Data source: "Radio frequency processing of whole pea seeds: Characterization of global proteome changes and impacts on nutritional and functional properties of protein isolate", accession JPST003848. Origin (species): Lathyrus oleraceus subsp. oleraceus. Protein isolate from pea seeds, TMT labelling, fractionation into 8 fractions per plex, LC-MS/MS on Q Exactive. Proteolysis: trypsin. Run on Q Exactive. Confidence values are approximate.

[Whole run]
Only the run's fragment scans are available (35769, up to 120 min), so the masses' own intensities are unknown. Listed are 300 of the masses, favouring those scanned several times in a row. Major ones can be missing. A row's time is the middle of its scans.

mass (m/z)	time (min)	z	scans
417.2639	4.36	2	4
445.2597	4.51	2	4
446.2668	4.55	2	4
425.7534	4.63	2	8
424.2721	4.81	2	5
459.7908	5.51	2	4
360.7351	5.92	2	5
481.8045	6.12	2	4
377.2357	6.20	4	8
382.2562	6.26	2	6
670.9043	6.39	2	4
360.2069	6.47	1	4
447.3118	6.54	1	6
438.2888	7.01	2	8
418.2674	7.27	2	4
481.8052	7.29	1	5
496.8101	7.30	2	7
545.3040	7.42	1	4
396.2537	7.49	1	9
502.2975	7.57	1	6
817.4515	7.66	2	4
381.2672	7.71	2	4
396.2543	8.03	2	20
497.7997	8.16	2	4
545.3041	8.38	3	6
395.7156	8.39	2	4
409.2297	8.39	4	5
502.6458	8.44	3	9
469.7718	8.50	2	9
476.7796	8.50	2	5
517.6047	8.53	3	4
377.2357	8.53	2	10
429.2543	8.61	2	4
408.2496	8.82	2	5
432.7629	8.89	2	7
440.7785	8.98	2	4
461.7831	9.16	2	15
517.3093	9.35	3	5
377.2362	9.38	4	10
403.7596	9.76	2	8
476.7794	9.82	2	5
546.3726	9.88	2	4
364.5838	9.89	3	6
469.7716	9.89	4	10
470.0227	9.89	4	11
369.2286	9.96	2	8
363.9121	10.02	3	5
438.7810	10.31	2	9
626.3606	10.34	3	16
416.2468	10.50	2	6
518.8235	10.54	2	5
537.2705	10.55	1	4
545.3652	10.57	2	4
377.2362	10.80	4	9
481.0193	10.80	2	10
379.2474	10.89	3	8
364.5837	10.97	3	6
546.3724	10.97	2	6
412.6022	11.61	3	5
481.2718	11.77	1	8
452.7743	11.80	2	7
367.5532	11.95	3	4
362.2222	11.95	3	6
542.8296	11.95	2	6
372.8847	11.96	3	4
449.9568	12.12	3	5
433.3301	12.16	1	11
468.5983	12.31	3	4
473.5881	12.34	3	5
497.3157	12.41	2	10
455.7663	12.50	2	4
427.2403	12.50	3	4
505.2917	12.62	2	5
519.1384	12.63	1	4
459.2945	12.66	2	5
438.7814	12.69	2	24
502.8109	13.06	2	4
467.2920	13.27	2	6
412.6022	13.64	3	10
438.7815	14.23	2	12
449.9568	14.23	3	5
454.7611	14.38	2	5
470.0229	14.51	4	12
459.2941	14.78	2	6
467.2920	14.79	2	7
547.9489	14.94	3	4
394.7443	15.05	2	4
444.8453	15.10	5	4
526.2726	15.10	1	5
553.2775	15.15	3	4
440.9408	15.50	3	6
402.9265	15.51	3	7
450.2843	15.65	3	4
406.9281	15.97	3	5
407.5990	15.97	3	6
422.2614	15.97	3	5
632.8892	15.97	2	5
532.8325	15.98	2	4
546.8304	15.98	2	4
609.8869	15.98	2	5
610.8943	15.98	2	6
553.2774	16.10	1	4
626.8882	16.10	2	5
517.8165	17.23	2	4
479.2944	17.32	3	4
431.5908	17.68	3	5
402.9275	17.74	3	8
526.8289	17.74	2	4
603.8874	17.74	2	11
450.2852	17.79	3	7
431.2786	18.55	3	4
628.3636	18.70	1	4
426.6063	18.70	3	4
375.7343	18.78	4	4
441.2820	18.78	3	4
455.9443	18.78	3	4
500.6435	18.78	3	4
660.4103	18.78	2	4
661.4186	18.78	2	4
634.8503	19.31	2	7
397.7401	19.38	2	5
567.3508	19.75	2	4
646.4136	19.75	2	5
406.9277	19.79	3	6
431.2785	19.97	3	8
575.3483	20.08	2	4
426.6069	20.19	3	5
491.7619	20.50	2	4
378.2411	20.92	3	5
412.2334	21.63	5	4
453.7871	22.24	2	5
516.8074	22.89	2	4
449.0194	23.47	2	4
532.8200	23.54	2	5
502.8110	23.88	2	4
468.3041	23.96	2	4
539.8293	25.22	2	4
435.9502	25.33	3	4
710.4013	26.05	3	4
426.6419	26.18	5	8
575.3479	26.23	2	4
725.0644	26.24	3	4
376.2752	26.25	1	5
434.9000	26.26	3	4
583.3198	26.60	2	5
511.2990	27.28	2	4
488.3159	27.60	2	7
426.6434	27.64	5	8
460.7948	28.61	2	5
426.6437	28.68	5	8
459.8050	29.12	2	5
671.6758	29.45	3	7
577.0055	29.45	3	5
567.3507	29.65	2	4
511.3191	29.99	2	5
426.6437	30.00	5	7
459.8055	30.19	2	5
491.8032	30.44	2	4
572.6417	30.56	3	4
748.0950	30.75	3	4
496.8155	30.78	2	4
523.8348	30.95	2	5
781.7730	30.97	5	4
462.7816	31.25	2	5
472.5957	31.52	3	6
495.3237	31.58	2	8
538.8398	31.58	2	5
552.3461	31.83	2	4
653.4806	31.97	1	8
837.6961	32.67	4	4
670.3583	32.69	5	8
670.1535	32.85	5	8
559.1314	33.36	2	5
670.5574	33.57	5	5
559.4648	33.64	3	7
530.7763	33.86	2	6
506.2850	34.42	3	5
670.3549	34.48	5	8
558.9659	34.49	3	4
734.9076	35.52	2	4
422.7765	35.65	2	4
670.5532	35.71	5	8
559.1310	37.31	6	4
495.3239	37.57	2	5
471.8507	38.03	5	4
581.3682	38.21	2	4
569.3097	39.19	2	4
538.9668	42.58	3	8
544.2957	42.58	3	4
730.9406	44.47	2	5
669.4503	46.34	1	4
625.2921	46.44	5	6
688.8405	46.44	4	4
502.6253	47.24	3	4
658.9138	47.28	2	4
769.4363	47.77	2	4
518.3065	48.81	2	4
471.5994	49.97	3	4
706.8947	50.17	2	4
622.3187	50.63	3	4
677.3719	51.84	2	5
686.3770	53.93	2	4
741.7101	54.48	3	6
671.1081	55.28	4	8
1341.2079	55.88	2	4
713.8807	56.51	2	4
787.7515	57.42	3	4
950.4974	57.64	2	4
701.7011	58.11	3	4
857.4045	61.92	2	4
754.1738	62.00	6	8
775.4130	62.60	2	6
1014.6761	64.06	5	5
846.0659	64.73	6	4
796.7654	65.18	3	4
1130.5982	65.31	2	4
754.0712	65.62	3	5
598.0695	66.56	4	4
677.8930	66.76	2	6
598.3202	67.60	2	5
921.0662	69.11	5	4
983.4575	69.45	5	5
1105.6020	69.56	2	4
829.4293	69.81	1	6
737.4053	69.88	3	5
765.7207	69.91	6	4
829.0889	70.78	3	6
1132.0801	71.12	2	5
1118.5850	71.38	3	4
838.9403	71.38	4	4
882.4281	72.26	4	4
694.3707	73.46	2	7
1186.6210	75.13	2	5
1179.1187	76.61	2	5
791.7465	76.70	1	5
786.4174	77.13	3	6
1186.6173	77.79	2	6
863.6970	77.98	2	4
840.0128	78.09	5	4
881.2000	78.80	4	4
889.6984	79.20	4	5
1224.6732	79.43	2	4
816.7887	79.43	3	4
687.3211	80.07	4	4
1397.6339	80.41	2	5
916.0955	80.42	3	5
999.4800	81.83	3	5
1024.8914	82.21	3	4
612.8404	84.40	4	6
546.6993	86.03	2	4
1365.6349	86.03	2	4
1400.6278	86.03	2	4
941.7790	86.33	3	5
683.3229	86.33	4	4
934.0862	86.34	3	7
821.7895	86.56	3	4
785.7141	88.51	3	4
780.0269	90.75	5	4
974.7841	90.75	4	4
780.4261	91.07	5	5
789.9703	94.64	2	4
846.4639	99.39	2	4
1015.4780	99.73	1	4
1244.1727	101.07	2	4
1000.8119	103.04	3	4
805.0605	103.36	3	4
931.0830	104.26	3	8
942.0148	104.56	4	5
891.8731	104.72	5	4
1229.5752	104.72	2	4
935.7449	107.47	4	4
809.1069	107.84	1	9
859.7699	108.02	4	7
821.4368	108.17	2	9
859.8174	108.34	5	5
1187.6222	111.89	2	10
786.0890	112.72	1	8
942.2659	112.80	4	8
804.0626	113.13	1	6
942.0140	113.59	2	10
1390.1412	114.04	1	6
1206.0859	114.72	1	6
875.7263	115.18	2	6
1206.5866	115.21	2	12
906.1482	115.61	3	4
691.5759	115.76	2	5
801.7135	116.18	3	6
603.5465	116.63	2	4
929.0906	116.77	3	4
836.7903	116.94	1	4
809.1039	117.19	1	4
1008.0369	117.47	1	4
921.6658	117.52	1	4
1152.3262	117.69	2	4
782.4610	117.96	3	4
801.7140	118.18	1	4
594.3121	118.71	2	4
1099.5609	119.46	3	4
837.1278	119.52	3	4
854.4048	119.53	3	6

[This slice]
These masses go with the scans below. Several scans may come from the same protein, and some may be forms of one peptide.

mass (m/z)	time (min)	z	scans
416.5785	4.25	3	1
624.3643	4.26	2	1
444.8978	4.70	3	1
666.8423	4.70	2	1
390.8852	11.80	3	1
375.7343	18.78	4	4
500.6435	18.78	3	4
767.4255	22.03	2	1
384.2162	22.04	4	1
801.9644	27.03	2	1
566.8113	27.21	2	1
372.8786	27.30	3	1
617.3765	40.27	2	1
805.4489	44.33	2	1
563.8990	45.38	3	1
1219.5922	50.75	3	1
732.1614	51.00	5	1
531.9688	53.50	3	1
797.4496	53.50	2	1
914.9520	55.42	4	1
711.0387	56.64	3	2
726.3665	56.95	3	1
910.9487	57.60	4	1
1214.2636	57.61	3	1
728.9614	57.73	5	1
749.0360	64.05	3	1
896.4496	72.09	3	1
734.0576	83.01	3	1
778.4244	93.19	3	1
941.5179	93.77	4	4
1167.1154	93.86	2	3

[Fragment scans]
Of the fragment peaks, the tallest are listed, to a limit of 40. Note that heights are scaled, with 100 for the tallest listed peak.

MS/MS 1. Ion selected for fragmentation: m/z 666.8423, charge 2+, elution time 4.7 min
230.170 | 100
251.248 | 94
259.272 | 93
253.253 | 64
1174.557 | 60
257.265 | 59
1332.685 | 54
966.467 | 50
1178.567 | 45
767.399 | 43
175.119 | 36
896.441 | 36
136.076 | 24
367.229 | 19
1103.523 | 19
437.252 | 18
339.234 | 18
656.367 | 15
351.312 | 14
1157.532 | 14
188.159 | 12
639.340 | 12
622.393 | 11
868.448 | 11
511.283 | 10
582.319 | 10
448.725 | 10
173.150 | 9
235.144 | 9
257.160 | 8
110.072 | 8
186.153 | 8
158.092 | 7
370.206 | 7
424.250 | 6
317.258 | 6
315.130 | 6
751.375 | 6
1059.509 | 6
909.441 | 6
Interpreted peaks:
y_1: 175.119
y_3: 437.252
y_6: 751.375
y_8: 909.441
y_9: 966.467
b_1: 367.229
b_2: 424.250
b_3: 511.283
b_4: 582.319
b_5: 639.340
b_6: 767.399
b_7: 896.441
b_7++: 448.725
b_8: 1059.509
y_1-NH3: 158.092
y_2-NH3: 257.160
a_1: 339.234
a_7: 868.448
p: 1332.685
int. GQE: 315.130
Imm-H: 110.072
Imm-Y: 136.076
whole tag: 230.170
Leading candidate: (+229.16)-HGSAGQEYVR
Confidence: probable, 90%
Source protein: a variant or close relative of Dehydrin DHN2 (DHN2, P28640)

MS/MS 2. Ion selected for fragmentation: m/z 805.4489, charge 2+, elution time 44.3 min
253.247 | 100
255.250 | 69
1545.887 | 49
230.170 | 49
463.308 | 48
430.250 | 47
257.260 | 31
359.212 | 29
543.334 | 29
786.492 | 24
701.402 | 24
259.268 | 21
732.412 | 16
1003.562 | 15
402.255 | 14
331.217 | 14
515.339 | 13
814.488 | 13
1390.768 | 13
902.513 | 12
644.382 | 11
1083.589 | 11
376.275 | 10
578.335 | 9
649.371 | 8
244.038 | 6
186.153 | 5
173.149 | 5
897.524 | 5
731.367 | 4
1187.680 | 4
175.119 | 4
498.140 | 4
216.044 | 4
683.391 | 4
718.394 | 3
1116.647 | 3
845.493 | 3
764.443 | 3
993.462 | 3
Interpreted peaks:
y_1: 376.275
y_2: 463.308
y_3: 578.335
y_4: 649.371
b_1: 359.212
b_2: 430.250
b_3: 543.334
b_4: 644.382
b_5: 701.402
b_6: 814.488
y_5-CH4SO: 732.412
y_6-CH4SO: 845.493
y_7-CH4SO: 902.513
y_8-CH4SO: 1003.562
y_9-CH4SO: 1116.647
y_10-CH4SO: 1187.680
b_5-H2O: 683.391
b_7-CH4SO: 897.524
b_9-CH4SO: 1083.589
a_1: 331.217
a_2: 402.255
a_3: 515.339
a_6: 786.492
whole tag: 230.170
Leading candidate: (+229.16)-EAITGIM(+15.99)ADSK(+229.16)
Confidence: confident, 99%
Source protein: Ribosomal protein (KIW84_057210, A0A9D5AKQ6)

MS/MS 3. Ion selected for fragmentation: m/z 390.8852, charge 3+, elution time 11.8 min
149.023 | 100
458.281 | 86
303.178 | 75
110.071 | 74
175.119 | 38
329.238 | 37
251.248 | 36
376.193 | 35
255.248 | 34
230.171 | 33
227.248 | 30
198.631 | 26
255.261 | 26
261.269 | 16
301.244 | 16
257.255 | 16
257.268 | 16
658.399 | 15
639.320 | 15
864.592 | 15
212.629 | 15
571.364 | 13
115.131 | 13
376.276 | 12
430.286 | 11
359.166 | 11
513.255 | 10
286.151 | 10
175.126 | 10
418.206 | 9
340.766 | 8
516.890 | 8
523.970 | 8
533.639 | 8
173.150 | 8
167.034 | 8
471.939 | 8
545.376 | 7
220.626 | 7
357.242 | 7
Interpreted peaks:
y_1: 175.119
y_3: 376.193
y_4: 513.255
b_1: 329.238
b_2: 458.281
b_3: 571.364
b_4: 658.399
y_3-NH3: 359.166
a_1: 301.244
a_2: 430.286
Imm-H: 110.071
whole tag: 230.171
Leading candidate: (+229.16)-VELSHNSR
Confidence: confident, 99%
Source protein: a variant or close relative of Cyclic nucleotide-gated ion channel 14 (KIW84_050884, A0A9D4WKP1)

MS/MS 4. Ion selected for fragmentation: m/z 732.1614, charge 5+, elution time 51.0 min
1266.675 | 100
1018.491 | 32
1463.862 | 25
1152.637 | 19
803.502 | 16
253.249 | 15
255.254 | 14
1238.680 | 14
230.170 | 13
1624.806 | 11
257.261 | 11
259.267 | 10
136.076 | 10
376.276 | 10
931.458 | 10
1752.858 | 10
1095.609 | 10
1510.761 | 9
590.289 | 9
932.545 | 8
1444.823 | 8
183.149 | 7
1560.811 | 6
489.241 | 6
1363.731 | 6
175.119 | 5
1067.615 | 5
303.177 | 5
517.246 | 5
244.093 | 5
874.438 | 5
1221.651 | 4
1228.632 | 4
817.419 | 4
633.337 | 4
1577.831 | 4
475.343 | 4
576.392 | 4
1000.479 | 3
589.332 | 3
Interpreted peaks:
y_1: 175.119
y_3: 303.177
y_5: 489.241
y_6: 590.289
y_9: 817.419
y_10: 874.438
y_11: 931.458
y_12: 1018.491
y_14: 1228.632
b_3: 803.502
b_4: 932.545
b_5: 1095.609
b_6: 1152.637
b_7: 1266.675
b_8: 1363.731
b_9: 1510.761
b_10: 1624.806
b_11: 1752.858
y_12-H2O: 1000.479
b_10-CH4SO: 1560.811
a_5: 1067.615
a_7: 1238.680
int. DQ: 244.093
Imm-Y: 136.076
whole tag: 230.170
Leading candidate: (+229.16)-K(+229.16)TDEYGNPM(+15.99)NQVDQYGNPISGGGGLTGEAGR
Confidence: confident, 99%
Source protein: Dehydrin DHN2 (DHN2, P28640)

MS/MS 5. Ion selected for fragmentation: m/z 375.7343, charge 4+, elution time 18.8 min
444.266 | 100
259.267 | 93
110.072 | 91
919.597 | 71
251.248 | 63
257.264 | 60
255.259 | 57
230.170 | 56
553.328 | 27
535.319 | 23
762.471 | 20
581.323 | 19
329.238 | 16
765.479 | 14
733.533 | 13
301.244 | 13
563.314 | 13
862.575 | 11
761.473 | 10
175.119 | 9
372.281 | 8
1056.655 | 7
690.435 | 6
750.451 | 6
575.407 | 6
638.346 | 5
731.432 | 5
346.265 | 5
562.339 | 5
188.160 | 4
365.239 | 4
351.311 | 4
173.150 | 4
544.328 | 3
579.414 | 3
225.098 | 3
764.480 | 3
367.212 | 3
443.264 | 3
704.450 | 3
Interpreted peaks:
y_2: 733.533
y_3: 862.575
y_4: 919.597
y_5: 1056.655
b_1: 329.238
b_2: 444.266
b_3: 581.323
b_4: 638.346
b_3-H2O: 563.314
a_1: 301.244
a_3: 553.328
int. GEK(+229.16): 544.328
Imm-H: 110.072
whole tag: 230.170
Leading candidate: (+229.16)-VDHGEK(+229.16)K(+229.16)
Confidence: confident, 99%
Source protein: Dehydrin DHN2 (DHN2, P28640) (or a close relative)

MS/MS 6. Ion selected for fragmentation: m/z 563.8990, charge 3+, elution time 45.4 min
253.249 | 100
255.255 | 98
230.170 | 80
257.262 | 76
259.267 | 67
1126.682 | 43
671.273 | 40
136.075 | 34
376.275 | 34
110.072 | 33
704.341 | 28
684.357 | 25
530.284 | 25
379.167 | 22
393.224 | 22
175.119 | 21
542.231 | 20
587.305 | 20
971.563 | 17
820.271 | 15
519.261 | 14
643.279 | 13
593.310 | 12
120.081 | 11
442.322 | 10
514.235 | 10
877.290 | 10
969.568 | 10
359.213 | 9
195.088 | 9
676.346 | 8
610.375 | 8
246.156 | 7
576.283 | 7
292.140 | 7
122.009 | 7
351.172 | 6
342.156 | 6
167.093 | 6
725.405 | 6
Interpreted peaks:
y_1: 175.119
y_2: 246.156
y_3: 393.224
y_4: 530.284
y_5: 587.305
y_6: 684.357
b_1: 379.167
b_2: 542.231
b_3: 671.273
b_4: 820.271
b_5: 877.290
a_1: 351.172
a_2: 514.235
a_3: 643.279
int. PGH: 292.140
int. GHF: 342.156
Imm-H: 110.072
Imm-F: 120.081
Imm-Y: 136.075
whole tag: 230.170
Leading candidate: [+229.1629]-C[+45.9877]YEC[+45.9877]GEPGHFAR
Confidence: probable, 90%
Source protein: Cyclic nucleotide-gated ion channel 14 (KIW84_050884, A0A9D4WKP1)

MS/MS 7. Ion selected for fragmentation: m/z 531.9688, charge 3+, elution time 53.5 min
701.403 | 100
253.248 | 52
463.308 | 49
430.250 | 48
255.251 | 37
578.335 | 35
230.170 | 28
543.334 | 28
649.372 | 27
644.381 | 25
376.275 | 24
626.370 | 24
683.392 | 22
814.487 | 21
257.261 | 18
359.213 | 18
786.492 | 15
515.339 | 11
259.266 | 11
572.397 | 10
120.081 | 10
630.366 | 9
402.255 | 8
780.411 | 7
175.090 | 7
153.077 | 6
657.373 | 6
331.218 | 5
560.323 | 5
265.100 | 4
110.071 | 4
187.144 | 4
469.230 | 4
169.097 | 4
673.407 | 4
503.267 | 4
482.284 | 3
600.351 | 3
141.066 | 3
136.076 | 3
Against scan 2, the neutral mass is about 16.00 Da lighter. Shared peaks include scan 2's b_3, b_4, b_5, b_6, y_1, y_2, y_3 and y_4.
Interpreted peaks:
y_1: 376.275
y_2: 463.308
y_3: 578.335
y_4: 649.372
y_5: 780.411
b_1: 359.213
b_2: 430.250
b_3: 543.334
b_4: 644.381
b_5: 701.403
b_6: 814.487
y_3-H2O: 560.323
b_4-H2O: 626.370
b_5-H2O: 683.392
a_1: 331.218
a_2: 402.255
a_3: 515.339
a_5: 673.407
a_6: 786.492
whole tag: 230.170
Leading candidate: (+229.16)-EAITGIMADSK(+229.16)
Confidence: confident, 99%
Source protein: Ribosomal protein (KIW84_057210, A0A9D5AKQ6)

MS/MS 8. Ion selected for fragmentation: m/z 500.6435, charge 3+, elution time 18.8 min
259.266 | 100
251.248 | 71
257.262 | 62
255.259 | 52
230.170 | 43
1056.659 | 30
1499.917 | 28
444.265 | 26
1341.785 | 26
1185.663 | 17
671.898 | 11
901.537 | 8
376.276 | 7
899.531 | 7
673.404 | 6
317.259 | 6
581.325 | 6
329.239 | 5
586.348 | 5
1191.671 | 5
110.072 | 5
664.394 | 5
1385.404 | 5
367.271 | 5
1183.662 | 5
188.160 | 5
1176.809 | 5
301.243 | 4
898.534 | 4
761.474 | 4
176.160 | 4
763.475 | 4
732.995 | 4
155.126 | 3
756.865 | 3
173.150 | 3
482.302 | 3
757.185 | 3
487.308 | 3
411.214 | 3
The same neutral mass as scan 5, in a different charge state and at about the same time. The peaks in common include scan 5's b_1, b_2, b_3 and y_5.
Interpreted peaks:
y_1: 376.276
y_2++: 367.271
y_5: 1056.659
y_6++: 586.348
b_1: 329.239
b_2: 444.265
b_3: 581.325
a_1: 301.243
p: 1499.917
Imm-H: 110.072
whole tag: 230.170
Leading candidate: (+229.16)-VDHGEK(+229.16)K(+229.16)
Confidence: confident, 98%
Source protein: Dehydrin DHN2 (DHN2, P28640) (or a close relative)

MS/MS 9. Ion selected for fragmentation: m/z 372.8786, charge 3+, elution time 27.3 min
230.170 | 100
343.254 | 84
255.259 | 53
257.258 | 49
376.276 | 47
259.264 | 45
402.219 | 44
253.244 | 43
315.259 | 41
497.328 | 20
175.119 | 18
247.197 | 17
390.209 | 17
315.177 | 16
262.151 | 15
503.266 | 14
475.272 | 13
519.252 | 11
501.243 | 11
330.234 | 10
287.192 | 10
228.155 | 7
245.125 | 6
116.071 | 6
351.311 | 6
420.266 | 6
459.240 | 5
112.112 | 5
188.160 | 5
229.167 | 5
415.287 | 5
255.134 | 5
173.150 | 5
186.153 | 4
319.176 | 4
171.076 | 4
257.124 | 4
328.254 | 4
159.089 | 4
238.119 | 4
Interpreted peaks:
y_1: 175.119
y_2: 262.151
y_3: 390.209
y_4: 519.252
b_1: 343.254
b_3: 497.328
y_2-NH3: 245.125
y_4-H2O: 501.243
a_1: 315.259
whole tag: 230.170
Leading candidate: (+229.16)-IPGTEQSR
Confidence: confident, 99%
Source protein: Dehydrin DHN2 (DHN2, P28640) (or a close relative)

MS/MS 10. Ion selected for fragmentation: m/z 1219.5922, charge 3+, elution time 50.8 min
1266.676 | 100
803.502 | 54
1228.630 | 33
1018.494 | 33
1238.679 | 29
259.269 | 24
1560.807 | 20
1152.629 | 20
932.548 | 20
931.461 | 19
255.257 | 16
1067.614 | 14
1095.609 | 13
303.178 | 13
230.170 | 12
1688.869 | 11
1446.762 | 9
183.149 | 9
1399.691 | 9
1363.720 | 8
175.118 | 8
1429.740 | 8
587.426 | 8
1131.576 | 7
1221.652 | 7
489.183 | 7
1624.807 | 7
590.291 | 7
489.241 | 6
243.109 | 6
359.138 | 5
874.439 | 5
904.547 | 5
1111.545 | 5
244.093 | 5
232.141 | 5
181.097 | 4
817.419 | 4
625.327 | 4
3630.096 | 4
The same neutral mass as scan 4, in a different charge state and at about the same time. Shared peaks include that scan's y_3, y_5, y_6, y_9, y_10, y_11, y_12 and y_14.
Interpreted peaks:
y_1: 175.118
y_2: 232.141
y_3: 303.178
y_5: 489.241
y_6: 590.291
y_9: 817.419
y_10: 874.439
y_11: 931.461
y_12: 1018.494
y_13: 1131.576
y_14: 1228.630
y_16: 1399.691
b_1: 587.426
b_3: 803.502
b_4: 932.548
b_5: 1095.609
b_6: 1152.629
b_7: 1266.676
b_8: 1363.720
b_10: 1624.807
b_7-NH3++: 625.327
b_9-CH4SO: 1446.762
b_10-CH4SO: 1560.807
b_11-CH4SO: 1688.869
a_4: 904.547
a_5: 1067.614
a_7: 1238.679
int. NQ: 243.109
int. DQ: 244.093
int. NPM(+15.99): 359.138
whole tag: 230.170
Leading candidate: (+229.16)-K(+229.16)TDEYGNPM(+15.99)NQVDQYGNPISGGGGLTGEAGR
Confidence: confident, 99%
Source protein: Dehydrin DHN2 (DHN2, P28640)

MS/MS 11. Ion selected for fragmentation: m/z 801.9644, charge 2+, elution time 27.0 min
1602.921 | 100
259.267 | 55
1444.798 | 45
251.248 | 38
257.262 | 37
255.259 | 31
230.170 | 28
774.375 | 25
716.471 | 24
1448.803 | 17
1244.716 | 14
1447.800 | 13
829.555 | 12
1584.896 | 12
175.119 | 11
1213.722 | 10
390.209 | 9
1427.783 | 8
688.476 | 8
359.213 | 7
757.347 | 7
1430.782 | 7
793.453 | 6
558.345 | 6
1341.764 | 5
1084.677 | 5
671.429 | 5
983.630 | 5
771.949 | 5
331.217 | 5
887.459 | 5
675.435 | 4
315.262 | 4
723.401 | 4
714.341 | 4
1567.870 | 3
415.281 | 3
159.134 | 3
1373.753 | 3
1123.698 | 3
Against scan 9, this peptide measures about 486.30 Da heavier. The peaks in common include scan 9's y_1 and y_3. Shifted by that mass: scan 9's b_1 to 829.555 (b_3 here), b_3 to 983.630 (b_5 here).
Interpreted peaks:
y_1: 175.119
y_3: 390.209
y_7: 774.375
y_8: 887.459
y_9: 1244.716
b_1: 359.213
b_2: 716.471
b_3: 829.555
b_5: 983.630
b_6: 1084.677
b_7: 1213.722
y_7-NH3: 757.347
a_1: 331.217
a_2: 688.476
p-NH3++: 793.453
p: 1602.921
whole tag: 230.170
Leading candidate: (+229.16)-EK(+229.16)IPGTEQSR
Confidence: confident, 99%
Source protein: Dehydrin DHN2 (DHN2, P28640) (or a close relative)

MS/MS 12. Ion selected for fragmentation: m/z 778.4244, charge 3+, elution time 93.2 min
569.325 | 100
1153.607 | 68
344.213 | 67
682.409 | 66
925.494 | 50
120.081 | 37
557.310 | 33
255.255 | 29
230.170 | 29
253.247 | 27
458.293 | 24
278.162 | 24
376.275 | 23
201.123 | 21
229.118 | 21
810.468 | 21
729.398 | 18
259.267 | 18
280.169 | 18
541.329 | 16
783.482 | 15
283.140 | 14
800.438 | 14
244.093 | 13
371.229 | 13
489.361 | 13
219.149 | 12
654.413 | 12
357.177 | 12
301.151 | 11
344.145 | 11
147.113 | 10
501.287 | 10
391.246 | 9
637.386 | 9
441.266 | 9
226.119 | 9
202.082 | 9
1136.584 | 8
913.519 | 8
Interpreted peaks:
y_1: 376.275
y_2: 489.361
y_7: 1153.607
b_1: 344.213
b_2: 441.266
y_7-NH3: 1136.584
Imm-F: 120.081
whole tag: 230.170
Leading candidate: [+229.1629]-NPK[+229.1629]MYSFRC[+45.9877]PDLK[+229.1629] with an M+1 precursor
Confidence: possible, 55%
Competing matches: something else [possible, 45%]
Source protein: DUF7745 domain-containing protein (KIW84_055329, A0A9D4WVF1), if the peptide is right

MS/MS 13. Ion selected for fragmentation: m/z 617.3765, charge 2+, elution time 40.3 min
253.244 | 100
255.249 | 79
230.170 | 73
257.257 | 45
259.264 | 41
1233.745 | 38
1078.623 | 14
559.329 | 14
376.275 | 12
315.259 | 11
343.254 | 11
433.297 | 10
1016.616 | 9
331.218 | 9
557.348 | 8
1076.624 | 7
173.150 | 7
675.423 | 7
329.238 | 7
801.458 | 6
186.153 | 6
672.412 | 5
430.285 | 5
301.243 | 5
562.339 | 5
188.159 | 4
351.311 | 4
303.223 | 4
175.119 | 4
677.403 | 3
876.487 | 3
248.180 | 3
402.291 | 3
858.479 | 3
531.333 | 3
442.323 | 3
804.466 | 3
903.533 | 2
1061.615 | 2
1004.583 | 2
Interpreted peaks:
y_1: 376.275
y_2: 433.297
y_3: 562.339
y_4: 675.423
y_5: 804.466
y_6: 903.533
b_1: 331.218
b_2: 430.285
b_3: 559.329
b_4: 672.412
b_5: 801.458
b_6: 858.479
a_1: 303.223
a_2: 402.291
a_3: 531.333
p: 1233.745
whole tag: 230.170
Leading candidate: (+229.16)-TVELEGK(+229.16)
Confidence: confident, 99%
Source protein: GTP-binding protein (KIW84_015915, Q08152)

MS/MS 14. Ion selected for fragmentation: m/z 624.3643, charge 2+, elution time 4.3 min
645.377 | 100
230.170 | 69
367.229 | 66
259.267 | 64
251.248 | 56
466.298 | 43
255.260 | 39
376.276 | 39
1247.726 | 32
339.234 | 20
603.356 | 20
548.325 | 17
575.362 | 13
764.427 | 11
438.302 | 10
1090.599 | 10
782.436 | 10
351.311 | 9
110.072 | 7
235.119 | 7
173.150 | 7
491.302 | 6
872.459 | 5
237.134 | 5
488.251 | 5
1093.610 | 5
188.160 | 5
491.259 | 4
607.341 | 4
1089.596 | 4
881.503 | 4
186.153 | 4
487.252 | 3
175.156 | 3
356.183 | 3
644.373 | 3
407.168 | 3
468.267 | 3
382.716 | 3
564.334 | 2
Interpreted peaks:
y_1: 376.276
y_2: 491.302
y_3: 548.325
y_4: 645.377
y_5: 782.436
y_6: 881.503
b_1: 367.229
b_2: 466.298
b_3: 603.356
b_6: 872.459
y_5-H2O: 764.427
y_5-H2O++: 382.716
a_1: 339.234
a_2: 438.302
a_3: 575.362
p: 1247.726
int. HP: 235.119
int. VH: 237.134
int. HPGD: 407.168
Imm-H: 110.072
whole tag: 230.170
Leading candidate: (+229.16)-HVHPGDK(+229.16)
Confidence: probable, 90%
Source protein: a variant or close relative of Dehydrin DHN2 (DHN2, P28640)

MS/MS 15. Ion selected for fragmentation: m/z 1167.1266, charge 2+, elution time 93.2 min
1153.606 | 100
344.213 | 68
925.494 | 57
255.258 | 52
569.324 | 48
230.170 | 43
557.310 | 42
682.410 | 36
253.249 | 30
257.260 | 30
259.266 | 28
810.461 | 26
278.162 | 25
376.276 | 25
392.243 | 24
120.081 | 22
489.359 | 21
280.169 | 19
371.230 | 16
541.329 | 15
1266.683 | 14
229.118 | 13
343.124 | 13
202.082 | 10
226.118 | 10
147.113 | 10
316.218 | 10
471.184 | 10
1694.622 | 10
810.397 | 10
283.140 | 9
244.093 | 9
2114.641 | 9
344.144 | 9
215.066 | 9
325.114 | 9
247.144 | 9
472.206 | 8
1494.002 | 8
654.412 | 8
Interpreted peaks:
y_1: 376.276
y_2: 489.359
y_7: 1153.606
b_1: 344.213
a_1: 316.218
Imm-F: 120.081
whole tag: 230.170
Leading candidate: [+229.1629]-NPK[+229.1629]MYSFRC[+45.9877]PDLK[+229.1629] with an M+1 precursor
Confidence: unlikely, 30%
Competing matches: something else [likely, 70%]
Source protein: DUF7745 domain-containing protein (KIW84_055329, A0A9D4WVF1), if the peptide is right

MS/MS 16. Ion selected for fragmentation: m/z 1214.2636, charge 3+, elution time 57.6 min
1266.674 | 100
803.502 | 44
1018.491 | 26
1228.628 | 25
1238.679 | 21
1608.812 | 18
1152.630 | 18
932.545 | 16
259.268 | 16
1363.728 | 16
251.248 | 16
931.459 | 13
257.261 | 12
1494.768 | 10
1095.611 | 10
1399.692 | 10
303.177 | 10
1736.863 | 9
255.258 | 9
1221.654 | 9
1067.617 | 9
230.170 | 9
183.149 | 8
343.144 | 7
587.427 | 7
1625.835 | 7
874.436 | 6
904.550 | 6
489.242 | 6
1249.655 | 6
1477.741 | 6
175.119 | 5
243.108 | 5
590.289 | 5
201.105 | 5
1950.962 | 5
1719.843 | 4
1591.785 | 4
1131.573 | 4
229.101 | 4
Against scan 10, this peptide measures about 15.99 Da lighter. The peaks in common include that scan's y_5, y_6, y_10, y_11, y_12, y_13, y_14 and y_16. Moved by the same mass: scan 10's b_10 to 1608.812.
Interpreted peaks:
y_1: 175.119
y_3: 303.177
y_5: 489.242
y_6: 590.289
y_10: 874.436
y_11: 931.459
y_12: 1018.491
y_13: 1131.573
y_14: 1228.628
y_16: 1399.692
b_1: 587.427
b_3: 803.502
b_4: 932.545
b_5: 1095.611
b_6: 1152.630
b_7: 1266.674
b_8: 1363.728
b_9: 1494.768
b_10: 1608.812
b_11: 1736.863
b_13: 1950.962
b_7-NH3: 1249.655
b_9-NH3: 1477.741
b_10-NH3: 1591.785
b_11-NH3: 1719.843
a_4: 904.550
a_5: 1067.617
a_7: 1238.679
int. PM-CO: 201.105
int. PM: 229.101
int. NQ: 243.108
int. NPM: 343.144
whole tag: 230.170
Leading candidate: (+229.16)-K(+229.16)TDEYGNPMNQVDQYGNPISGGGGLTGEAGR
Confidence: confident, 99%
Source protein: Dehydrin DHN2 (DHN2, P28640)

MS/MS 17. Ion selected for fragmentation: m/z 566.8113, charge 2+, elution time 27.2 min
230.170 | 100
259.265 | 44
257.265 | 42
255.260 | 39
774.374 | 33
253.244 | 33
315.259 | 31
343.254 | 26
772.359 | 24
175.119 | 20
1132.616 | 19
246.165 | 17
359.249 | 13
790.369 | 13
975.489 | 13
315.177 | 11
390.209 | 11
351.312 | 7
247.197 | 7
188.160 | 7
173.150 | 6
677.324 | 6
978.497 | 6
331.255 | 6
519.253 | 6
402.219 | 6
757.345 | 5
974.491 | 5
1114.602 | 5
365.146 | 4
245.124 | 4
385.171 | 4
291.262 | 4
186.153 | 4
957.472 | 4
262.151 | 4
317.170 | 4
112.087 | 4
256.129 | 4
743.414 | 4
Relative to scan 9, this peptide measures about 15.99 Da heavier. The peaks in common include scan 9's b_1, y_1, y_2, y_3 and y_4.
Interpreted peaks:
y_1: 175.119
y_2: 262.151
y_3: 390.209
y_4: 519.253
y_6: 677.324
y_7: 790.369
b_1: 343.254
b_5: 743.414
y_2-NH3: 245.124
y_7-H2O: 772.359
a_1: 315.259
p: 1132.616
Imm-R-NH3: 112.087
whole tag: 230.170
Leading candidate: (+229.16)-IP(+15.99)GTEQSR
Confidence: likely, 70%
Competing matches: something else [unlikely, 30%]
Source protein: Dehydrin DHN2 (DHN2, P28640) (or a close relative), if the peptide is right

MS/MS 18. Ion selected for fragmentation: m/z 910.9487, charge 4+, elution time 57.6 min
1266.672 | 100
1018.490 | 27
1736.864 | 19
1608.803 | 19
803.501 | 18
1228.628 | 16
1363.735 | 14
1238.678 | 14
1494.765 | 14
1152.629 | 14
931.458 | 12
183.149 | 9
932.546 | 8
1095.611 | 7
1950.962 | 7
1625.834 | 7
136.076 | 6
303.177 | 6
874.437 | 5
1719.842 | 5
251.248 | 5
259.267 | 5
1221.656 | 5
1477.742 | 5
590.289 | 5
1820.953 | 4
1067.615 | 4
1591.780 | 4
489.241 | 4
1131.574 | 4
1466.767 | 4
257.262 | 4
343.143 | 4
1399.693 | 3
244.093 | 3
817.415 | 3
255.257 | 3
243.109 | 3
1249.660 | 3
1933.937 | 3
Same neutral mass as scan 16, at another charge and at about the same time. Shared peaks include that scan's y_5, y_6, y_10, y_11, y_12, y_13, y_14 and y_16.
Interpreted peaks:
y_3: 303.177
y_5: 489.241
y_6: 590.289
y_9: 817.415
y_10: 874.437
y_11: 931.458
y_12: 1018.490
y_13: 1131.574
y_14: 1228.628
y_16: 1399.693
b_3: 803.501
b_4: 932.546
b_5: 1095.611
b_6: 1152.629
b_7: 1266.672
b_8: 1363.735
b_9: 1494.765
b_10: 1608.803
b_11: 1736.864
b_13: 1950.962
b_9-NH3: 1477.742
b_10-NH3: 1591.780
b_11-NH3: 1719.842
b_13-NH3: 1933.937
a_5: 1067.615
a_7: 1238.678
a_9: 1466.767
int. NQ: 243.109
int. DQ: 244.093
int. NPM: 343.143
Imm-Y: 136.076
Leading candidate: (+229.16)-K(+229.16)TDEYGNPMNQVDQYGNPISGGGGLTGEAGR
Confidence: confident, 99%
Source protein: Dehydrin DHN2 (DHN2, P28640)

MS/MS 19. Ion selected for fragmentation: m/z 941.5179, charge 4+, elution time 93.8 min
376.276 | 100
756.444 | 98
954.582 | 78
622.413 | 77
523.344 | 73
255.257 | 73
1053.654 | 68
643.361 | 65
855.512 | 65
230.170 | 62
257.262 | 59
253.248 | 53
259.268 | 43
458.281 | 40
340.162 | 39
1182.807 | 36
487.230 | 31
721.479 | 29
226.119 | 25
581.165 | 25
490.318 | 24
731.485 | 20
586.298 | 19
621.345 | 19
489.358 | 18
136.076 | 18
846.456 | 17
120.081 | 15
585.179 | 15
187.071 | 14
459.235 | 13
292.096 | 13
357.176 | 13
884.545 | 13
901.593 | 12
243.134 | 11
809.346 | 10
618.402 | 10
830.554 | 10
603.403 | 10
Interpreted peaks: -
Leading candidate: unidentified

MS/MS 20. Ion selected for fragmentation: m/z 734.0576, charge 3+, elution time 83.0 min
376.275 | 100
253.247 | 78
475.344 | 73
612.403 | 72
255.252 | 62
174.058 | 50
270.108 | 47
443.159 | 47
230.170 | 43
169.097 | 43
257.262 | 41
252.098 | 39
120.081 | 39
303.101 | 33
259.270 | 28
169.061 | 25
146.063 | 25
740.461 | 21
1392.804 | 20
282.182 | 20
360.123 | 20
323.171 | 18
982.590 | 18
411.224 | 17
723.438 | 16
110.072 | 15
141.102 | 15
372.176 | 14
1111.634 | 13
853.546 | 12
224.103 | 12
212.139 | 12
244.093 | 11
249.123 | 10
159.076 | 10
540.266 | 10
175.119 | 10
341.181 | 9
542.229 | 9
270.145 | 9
Interpreted peaks:
y_1: 376.275
y_2: 475.344
y_3: 612.403
y_4: 740.461
y_5: 853.546
y_6: 982.590
y_7: 1111.634
y_10: 1392.804
b_1: 174.058
b_2: 303.101
b_3: 360.123
y_4-NH3: 723.438
b_4-H2O: 443.159
b_5-H2O: 542.229
a_1: 146.063
int. PA-CO: 141.102
int. GT: 159.076
int. PA: 169.097
int. FT: 249.123
int. TPA: 270.145
int. PAL: 282.182
int. LEE: 372.176
int. PALE: 411.224
int. PALEE: 540.266
Imm-H: 110.072
Imm-F: 120.081
whole tag: 230.170
Leading candidate: (+42.01)-MEGTVFTPALEELQHVK(+229.16)
Confidence: confident, 99%
Source protein: Glycolipid transfer protein 1 (KIW84_063316, A0A9D4W8M1)

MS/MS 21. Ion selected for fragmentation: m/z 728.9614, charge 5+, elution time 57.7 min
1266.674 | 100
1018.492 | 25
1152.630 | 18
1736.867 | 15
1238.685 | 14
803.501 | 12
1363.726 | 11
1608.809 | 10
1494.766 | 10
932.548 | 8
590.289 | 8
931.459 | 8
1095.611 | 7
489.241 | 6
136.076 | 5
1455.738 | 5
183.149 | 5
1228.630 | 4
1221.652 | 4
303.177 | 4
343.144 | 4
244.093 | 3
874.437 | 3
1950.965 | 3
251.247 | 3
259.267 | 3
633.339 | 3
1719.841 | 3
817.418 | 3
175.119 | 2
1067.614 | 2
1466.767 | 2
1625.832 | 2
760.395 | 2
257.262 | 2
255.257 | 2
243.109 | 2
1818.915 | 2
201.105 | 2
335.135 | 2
Same neutral mass as scan 16, in a different charge state and at about the same time. The peaks in common include scan 16's y_1, y_3, y_5, y_6, y_10, y_11, y_12 and y_14.
Interpreted peaks:
y_1: 175.119
y_3: 303.177
y_5: 489.241
y_6: 590.289
y_8: 760.395
y_9: 817.418
y_10: 874.437
y_11: 931.459
y_12: 1018.492
y_14: 1228.630
b_3: 803.501
b_4: 932.548
b_5: 1095.611
b_6: 1152.630
b_7: 1266.674
b_8: 1363.726
b_9: 1494.766
b_10: 1608.809
b_11: 1736.867
b_13: 1950.965
b_11-NH3: 1719.841
b_12-NH3: 1818.915
a_5: 1067.614
a_7: 1238.685
a_9: 1466.767
int. NQ: 243.109
int. DQ: 244.093
int. YGN: 335.135
int. NPM: 343.144
Imm-Y: 136.076
Leading candidate: (+229.16)-K(+229.16)TDEYGNPMNQVDQYGNPISGGGGLTGEAGR
Confidence: confident, 99%
Source protein: Dehydrin DHN2 (DHN2, P28640)

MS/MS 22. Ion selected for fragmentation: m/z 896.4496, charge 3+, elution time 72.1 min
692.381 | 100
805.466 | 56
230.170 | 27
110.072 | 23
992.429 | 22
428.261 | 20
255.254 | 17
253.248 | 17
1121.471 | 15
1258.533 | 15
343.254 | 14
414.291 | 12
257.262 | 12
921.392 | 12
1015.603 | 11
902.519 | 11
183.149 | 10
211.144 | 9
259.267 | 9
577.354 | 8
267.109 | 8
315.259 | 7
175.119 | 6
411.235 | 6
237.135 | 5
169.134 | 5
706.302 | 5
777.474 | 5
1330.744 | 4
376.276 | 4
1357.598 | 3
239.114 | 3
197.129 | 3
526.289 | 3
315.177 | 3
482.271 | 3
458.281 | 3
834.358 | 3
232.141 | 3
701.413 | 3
Interpreted peaks:
y_1: 175.119
y_2: 232.141
y_4: 428.261
y_6: 706.302
y_7: 834.358
y_8: 921.392
y_9: 992.429
y_10: 1121.471
y_11: 1258.533
y_12: 1357.598
b_1: 343.254
b_2: 414.291
b_3: 577.354
b_4: 692.381
b_5: 805.466
b_6: 902.519
b_7: 1015.603
b_10: 1330.744
y_4-NH3: 411.235
a_1: 315.259
a_5: 777.474
int. PV-CO: 169.134
int. IP-CO: 183.149
int. PV: 197.129
int. IP: 211.144
int. VH: 237.135
int. HE-CO: 239.114
int. HE: 267.109
int. PIVTD: 526.289
Imm-H: 110.072
whole tag: 230.170
Leading candidate: [+229.1629]-IAYDIPIVTDVHEASQC[+45.9877]EPVGR
Confidence: probable, 90%
Source protein: 2-dehydro-3-deoxyphosphooctonate aldolase (KDSA, O50044)

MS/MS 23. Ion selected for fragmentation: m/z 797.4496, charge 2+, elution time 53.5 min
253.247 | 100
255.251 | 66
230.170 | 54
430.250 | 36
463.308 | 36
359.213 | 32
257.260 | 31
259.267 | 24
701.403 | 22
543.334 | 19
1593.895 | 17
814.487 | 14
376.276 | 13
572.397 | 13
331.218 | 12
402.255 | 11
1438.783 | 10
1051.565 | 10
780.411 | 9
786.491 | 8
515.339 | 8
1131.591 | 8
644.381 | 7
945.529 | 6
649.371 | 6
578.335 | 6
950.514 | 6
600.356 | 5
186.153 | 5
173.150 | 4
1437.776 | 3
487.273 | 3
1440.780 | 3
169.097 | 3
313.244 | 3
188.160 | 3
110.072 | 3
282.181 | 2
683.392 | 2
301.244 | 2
Same neutral mass as scan 7, in a different charge state and at about the same time. Shared peaks include that scan's b_4, b_5, b_6, y_1, y_2, y_3, y_4 and y_5.
Interpreted peaks:
y_1: 376.276
y_2: 463.308
y_3: 578.335
y_4: 649.371
y_5: 780.411
y_7: 950.514
y_8: 1051.565
b_1: 359.213
b_2: 430.250
b_3: 543.334
b_4: 644.381
b_5: 701.403
b_6: 814.487
b_7: 945.529
b_9: 1131.591
b_5-H2O: 683.392
a_1: 331.218
a_2: 402.255
a_3: 515.339
a_6: 786.491
p: 1593.895
whole tag: 230.170
Leading candidate: (+229.16)-EAITGIMADSK(+229.16)
Confidence: confident, 99%
Source protein: Ribosomal protein (KIW84_057210, A0A9D5AKQ6)

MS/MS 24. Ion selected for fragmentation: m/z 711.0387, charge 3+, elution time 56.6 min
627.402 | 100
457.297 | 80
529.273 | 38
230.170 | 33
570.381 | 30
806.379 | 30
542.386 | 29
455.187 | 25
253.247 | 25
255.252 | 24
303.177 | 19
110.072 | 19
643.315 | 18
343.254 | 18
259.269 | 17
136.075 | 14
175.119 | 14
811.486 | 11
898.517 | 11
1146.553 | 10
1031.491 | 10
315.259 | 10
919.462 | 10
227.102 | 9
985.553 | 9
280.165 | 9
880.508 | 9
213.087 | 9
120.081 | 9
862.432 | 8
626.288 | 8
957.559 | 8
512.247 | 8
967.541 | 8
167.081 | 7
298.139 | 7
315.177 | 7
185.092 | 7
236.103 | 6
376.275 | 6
Interpreted peaks:
y_1: 376.275
b_1: 343.254
b_6: 862.432
y_3-NH3++: 280.165
a_1: 315.259
Imm-H: 110.072
whole tag: 230.170
Leading candidate: [+229.1629]-ICMLGDAQHVEEAEK[+229.1629]
Confidence: unlikely, 35%
Competing matches: something else [likely, 65%]
Source protein: Ribosomal protein (KIW84_057210, A0A9D5AKQ6), if the peptide is right

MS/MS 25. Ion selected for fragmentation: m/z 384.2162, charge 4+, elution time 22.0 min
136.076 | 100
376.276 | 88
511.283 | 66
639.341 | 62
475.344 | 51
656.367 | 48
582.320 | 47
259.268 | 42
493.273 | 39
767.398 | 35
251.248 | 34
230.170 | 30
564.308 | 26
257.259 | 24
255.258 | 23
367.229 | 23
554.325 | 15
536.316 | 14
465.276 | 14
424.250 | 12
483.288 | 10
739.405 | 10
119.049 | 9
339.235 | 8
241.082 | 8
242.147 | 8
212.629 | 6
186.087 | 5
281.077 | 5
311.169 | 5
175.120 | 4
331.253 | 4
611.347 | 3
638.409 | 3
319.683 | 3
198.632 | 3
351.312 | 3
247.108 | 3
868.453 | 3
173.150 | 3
Interpreted peaks:
y_1: 376.276
y_2: 475.344
y_3: 638.409
b_1: 367.229
b_2: 424.250
b_2++: 212.629
b_3: 511.283
b_4: 582.320
b_5: 639.341
b_6: 767.398
b_3-H2O: 493.273
b_4-H2O: 564.308
b_5-H2O++: 311.169
a_1: 339.235
a_3: 483.288
a_4: 554.325
a_5: 611.347
a_6: 739.405
int. GQ: 186.087
Imm-Y: 136.076
whole tag: 230.170
Leading candidate: (+229.16)-HGSAGQEYVK(+229.16)
Confidence: confident, 99%
Source protein: Dehydrin DHN2 (DHN2, P28640)

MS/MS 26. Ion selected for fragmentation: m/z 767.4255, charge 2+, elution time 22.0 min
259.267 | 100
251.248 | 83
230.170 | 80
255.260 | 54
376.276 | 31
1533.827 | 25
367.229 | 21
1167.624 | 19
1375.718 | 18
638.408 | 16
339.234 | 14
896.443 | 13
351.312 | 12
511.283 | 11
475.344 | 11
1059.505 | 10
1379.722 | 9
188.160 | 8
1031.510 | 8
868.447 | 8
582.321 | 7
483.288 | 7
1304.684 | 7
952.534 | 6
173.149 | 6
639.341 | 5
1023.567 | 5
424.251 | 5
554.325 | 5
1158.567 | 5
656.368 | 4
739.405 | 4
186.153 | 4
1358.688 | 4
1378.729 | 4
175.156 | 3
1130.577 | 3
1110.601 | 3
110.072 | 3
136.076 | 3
The same neutral mass as scan 25, in a different charge state and at about the same time. Recurring here: scan 25's b_1, b_2, b_3, b_4, b_5, y_1, y_2 and y_3.
Interpreted peaks:
y_1: 376.276
y_2: 475.344
y_3: 638.408
y_6: 952.534
y_7: 1023.567
y_8: 1110.601
y_9: 1167.624
b_1: 367.229
b_2: 424.251
b_3: 511.283
b_4: 582.321
b_5: 639.341
b_7: 896.443
b_8: 1059.505
b_9: 1158.567
a_1: 339.234
a_3: 483.288
a_4: 554.325
a_7: 868.447
a_8: 1031.510
a_9: 1130.577
Imm-H: 110.072
Imm-Y: 136.076
whole tag: 230.170
Leading candidate: (+229.16)-HGSAGQEYVK(+229.16)
Confidence: confident, 99%
Source protein: Dehydrin DHN2 (DHN2, P28640)

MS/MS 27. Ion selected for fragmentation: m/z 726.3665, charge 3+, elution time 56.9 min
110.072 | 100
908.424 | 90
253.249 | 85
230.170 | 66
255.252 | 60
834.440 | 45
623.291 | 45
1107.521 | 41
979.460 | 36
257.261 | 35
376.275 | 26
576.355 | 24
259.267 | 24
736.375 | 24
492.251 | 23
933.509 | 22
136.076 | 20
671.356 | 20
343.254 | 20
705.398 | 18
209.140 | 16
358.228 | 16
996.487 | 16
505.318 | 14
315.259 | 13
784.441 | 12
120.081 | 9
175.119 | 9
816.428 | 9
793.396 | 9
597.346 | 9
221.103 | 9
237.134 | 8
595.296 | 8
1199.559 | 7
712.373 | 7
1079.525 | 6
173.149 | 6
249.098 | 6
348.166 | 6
Interpreted peaks:
y_1: 376.275
y_2: 505.318
y_3: 576.355
y_4: 705.398
y_5: 834.440
y_6: 933.509
b_1: 343.254
b_2: 492.251
b_3: 623.291
b_4: 736.375
b_5: 793.396
b_6: 908.424
b_7: 979.460
b_8: 1107.521
y_5-H2O: 816.428
a_1: 315.259
a_3: 595.296
a_8: 1079.525
int. HV-CO: 209.140
int. HV: 237.134
Imm-H: 110.072
whole tag: 230.170
Leading candidate: [+229.1629]-IC[+45.9877]MLGDAQHVEEAEK[+229.1629]
Confidence: probable, 90%
Source protein: Ribosomal protein (KIW84_057210, A0A9D5AKQ6)

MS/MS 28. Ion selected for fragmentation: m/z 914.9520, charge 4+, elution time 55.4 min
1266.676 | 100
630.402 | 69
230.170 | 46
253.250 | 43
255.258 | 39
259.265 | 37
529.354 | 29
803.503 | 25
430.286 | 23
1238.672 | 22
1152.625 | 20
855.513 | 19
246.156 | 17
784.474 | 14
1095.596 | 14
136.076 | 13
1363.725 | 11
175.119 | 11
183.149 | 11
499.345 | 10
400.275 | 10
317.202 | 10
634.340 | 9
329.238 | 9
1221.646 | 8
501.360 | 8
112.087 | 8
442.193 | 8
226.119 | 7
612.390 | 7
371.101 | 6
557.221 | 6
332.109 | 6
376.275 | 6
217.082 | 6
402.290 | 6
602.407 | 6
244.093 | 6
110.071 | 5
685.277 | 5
The same neutral mass as scan 4, at another charge, but 4 min later. Recurring here: that scan's b_3, b_5, b_6, b_7, b_8 and y_1.
Interpreted peaks:
y_1: 175.119
b_3: 803.503
b_5: 1095.596
b_6: 1152.625
b_7: 1266.676
b_8: 1363.725
a_7: 1238.672
Imm-R-NH3: 112.087
Imm-Y: 136.076
whole tag: 230.170
Leading candidate: (+229.16)-K(+229.16)TDEYGNPM(+15.99)NQVDQYGNPISGGGGLTGEAGR
Confidence: possible, 60%
Competing matches: something else [possible, 40%]
Source protein: Dehydrin DHN2 (DHN2, P28640), if the peptide is right

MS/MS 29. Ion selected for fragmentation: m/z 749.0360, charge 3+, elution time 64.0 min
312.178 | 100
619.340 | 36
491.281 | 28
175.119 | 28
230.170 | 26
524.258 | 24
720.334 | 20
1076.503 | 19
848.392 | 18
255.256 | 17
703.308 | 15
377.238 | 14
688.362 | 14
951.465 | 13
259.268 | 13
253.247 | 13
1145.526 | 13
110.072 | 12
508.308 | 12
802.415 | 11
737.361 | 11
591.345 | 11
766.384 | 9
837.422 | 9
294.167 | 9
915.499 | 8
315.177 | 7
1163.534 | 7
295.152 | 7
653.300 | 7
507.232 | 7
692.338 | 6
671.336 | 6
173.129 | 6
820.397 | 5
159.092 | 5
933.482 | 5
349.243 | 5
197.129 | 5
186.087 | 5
Interpreted peaks:
y_1: 175.119
y_2: 312.178
y_12++: 720.334
y_14++: 820.397
y_2-H2O: 294.167
y_2-NH3: 295.152
Imm-H: 110.072
whole tag: 230.170
Leading candidate: (+229.16)-M(+15.99)VEISQRDQAEVGEDHR with an M+1 precursor
Confidence: probable, 90%
Source protein: Uncharacterized protein (KIW84_054758, A0A9D4WTX7)

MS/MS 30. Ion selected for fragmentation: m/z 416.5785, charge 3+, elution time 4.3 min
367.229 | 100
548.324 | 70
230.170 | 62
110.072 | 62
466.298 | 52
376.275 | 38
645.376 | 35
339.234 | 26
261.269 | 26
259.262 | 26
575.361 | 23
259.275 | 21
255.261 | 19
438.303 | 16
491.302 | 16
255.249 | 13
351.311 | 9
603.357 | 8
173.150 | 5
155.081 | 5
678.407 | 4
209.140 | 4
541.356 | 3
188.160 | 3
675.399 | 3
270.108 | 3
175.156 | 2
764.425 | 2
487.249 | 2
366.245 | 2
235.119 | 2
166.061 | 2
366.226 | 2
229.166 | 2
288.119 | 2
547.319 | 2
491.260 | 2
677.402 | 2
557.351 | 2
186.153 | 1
The same neutral mass as scan 14, at another charge and at about the same time. Shared peaks include scan 14's b_1, b_2, b_3, y_1, y_2, y_3 and y_4.
Interpreted peaks:
y_1: 376.275
y_2: 491.302
y_3: 548.324
y_4: 645.376
b_1: 367.229
b_2: 466.298
b_3: 603.357
y_5-H2O: 764.425
a_1: 339.234
a_2: 438.303
a_3: 575.361
int. PG: 155.081
int. HP: 235.119
int. PGD: 270.108
Imm-H: 110.072
whole tag: 230.170
Leading candidate: (+229.16)-HVHPGDK(+229.16)
Confidence: probable, 90%
Source protein: a variant or close relative of Dehydrin DHN2 (DHN2, P28640)

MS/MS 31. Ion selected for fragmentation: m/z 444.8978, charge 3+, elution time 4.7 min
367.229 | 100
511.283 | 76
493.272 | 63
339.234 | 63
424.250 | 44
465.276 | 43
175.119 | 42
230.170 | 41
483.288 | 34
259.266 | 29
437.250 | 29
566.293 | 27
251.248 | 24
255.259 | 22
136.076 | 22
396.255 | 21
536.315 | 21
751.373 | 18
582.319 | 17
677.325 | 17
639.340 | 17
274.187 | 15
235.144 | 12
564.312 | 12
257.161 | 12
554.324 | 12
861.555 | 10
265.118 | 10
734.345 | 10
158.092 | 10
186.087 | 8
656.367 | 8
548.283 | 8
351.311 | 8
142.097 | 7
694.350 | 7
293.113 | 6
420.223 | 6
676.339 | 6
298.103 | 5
The same neutral mass as scan 1, in a different charge state and at about the same time. The peaks in common include scan 1's b_1, b_2, b_3, b_4, b_5, y_1, y_3 and y_6.
Interpreted peaks:
y_1: 175.119
y_2: 274.187
y_3: 437.250
y_4: 566.293
y_5: 694.350
y_6: 751.373
b_1: 367.229
b_2: 424.250
b_3: 511.283
b_4: 582.319
b_5: 639.340
y_1-NH3: 158.092
y_2-NH3: 257.161
y_3-NH3: 420.223
y_4-H2O: 548.283
y_5-H2O: 676.339
y_5-NH3: 677.325
y_6-NH3: 734.345
b_3-H2O: 493.272
b_4-H2O: 564.312
a_1: 339.234
a_2: 396.255
a_3: 483.288
a_4: 554.324
int. GQ: 186.087
int. EY-CO: 265.118
int. EY: 293.113
Imm-Y: 136.076
whole tag: 230.170
Leading candidate: (+229.16)-HGSAGQEYVR
Confidence: probable, 90%
Source protein: a variant or close relative of Dehydrin DHN2 (DHN2, P28640)

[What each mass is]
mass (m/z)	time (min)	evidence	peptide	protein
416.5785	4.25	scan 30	(+229.16)-HVHPGDK(+229.16)	a variant or close relative of DHN2
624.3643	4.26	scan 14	(+229.16)-HVHPGDK(+229.16)	a variant or close relative of DHN2
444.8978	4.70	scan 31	(+229.16)-HGSAGQEYVR	a variant or close relative of DHN2
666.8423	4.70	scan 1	(+229.16)-HGSAGQEYVR	a variant or close relative of DHN2
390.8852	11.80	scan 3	(+229.16)-VELSHNSR	a variant or close relative of Cyclic nucleotide-gated ion channel 14 (A0A9D4WKP1)
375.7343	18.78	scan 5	(+229.16)-VDHGEK(+229.16)K(+229.16)	DHN2 (or a close relative)
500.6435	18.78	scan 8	(+229.16)-VDHGEK(+229.16)K(+229.16)	DHN2 (or a close relative)
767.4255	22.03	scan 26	(+229.16)-HGSAGQEYVK(+229.16)	DHN2
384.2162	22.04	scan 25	(+229.16)-HGSAGQEYVK(+229.16)	DHN2
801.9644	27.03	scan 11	(+229.16)-EK(+229.16)IPGTEQSR	DHN2 (or a close relative)
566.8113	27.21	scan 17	(+229.16)-IP(+15.99)GTEQSR (uncertain)	DHN2 (or a close relative), if the peptide is right
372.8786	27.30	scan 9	(+229.16)-IPGTEQSR	DHN2 (or a close relative)
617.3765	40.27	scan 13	(+229.16)-TVELEGK(+229.16)	GTP-binding protein (Q08152)
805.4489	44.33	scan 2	(+229.16)-EAITGIM(+15.99)ADSK(+229.16)	Ribosomal protein (A0A9D5AKQ6)
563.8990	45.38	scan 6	[+229.1629]-C[+45.9877]YEC[+45.9877]GEPGHFAR	Cyclic nucleotide-gated ion channel 14 (A0A9D4WKP1)
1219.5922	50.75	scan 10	(+229.16)-K(+229.16)TDEYGNPM(+15.99)NQVDQYGNPISGGGGLTGEAGR	DHN2
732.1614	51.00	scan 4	(+229.16)-K(+229.16)TDEYGNPM(+15.99)NQVDQYGNPISGGGGLTGEAGR	DHN2
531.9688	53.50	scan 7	(+229.16)-EAITGIMADSK(+229.16)	Ribosomal protein (A0A9D5AKQ6)
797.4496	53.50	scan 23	(+229.16)-EAITGIMADSK(+229.16)	Ribosomal protein (A0A9D5AKQ6)
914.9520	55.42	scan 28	(+229.16)-K(+229.16)TDEYGNPM(+15.99)NQVDQYGNPISGGGGLTGEAGR (uncertain)	DHN2, if the peptide is right
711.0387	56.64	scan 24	[+229.1629]-ICMLGDAQHVEEAEK[+229.1629] (only a guess)	Ribosomal protein (A0A9D5AKQ6), if the peptide is right
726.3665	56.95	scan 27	[+229.1629]-IC[+45.9877]MLGDAQHVEEAEK[+229.1629]	Ribosomal protein (A0A9D5AKQ6)
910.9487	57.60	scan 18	(+229.16)-K(+229.16)TDEYGNPMNQVDQYGNPISGGGGLTGEAGR	DHN2
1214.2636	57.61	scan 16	(+229.16)-K(+229.16)TDEYGNPMNQVDQYGNPISGGGGLTGEAGR	DHN2
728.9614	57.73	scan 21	(+229.16)-K(+229.16)TDEYGNPMNQVDQYGNPISGGGGLTGEAGR	DHN2
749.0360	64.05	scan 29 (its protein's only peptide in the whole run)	(+229.16)-M(+15.99)VEISQRDQAEVGEDHR with an M+1 precursor	Uncharacterized protein (A0A9D4WTX7) (rests on one peptide)
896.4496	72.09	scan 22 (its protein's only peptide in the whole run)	[+229.1629]-IAYDIPIVTDVHEASQC[+45.9877]EPVGR	KDSA (rests on one peptide)
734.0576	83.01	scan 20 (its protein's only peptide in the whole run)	(+42.01)-MEGTVFTPALEELQHVK(+229.16)	Glycolipid transfer protein 1 (A0A9D4W8M1) (rests on one peptide)
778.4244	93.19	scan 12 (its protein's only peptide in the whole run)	[+229.1629]-NPK[+229.1629]MYSFRC[+45.9877]PDLK[+229.1629] with an M+1 precursor (uncertain)	DUF7745 domain-containing protein (A0A9D4WVF1), if the peptide is right (rests on one peptide)
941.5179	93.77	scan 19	unknown	-
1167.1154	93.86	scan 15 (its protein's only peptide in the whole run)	[+229.1629]-NPK[+229.1629]MYSFRC[+45.9877]PDLK[+229.1629] with an M+1 precursor (only a guess)	DUF7745 domain-containing protein (A0A9D4WVF1), if the peptide is right (rests on one peptide)

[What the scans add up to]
- Scans 1, 4, 5, 8, 9, 10, 11, 14, 16, 18, 21, 25, 26, 30 and 31: 7 peptides of Dehydrin DHN2 (DHN2, P28640) or of its close relatives. Scans 17 and 28 may belong here too.
- Scans 2, 7, 23 and 27: 2 peptides of Ribosomal protein (KIW84_057210, A0A9D5AKQ6). These scans cover residues 78-88 and 131-145 of its 283 residues. Scan 24 may belong here too.
- Scans 3 and 6: 2 peptides of Cyclic nucleotide-gated ion channel 14 (KIW84_050884, A0A9D4WKP1) or of its close relatives.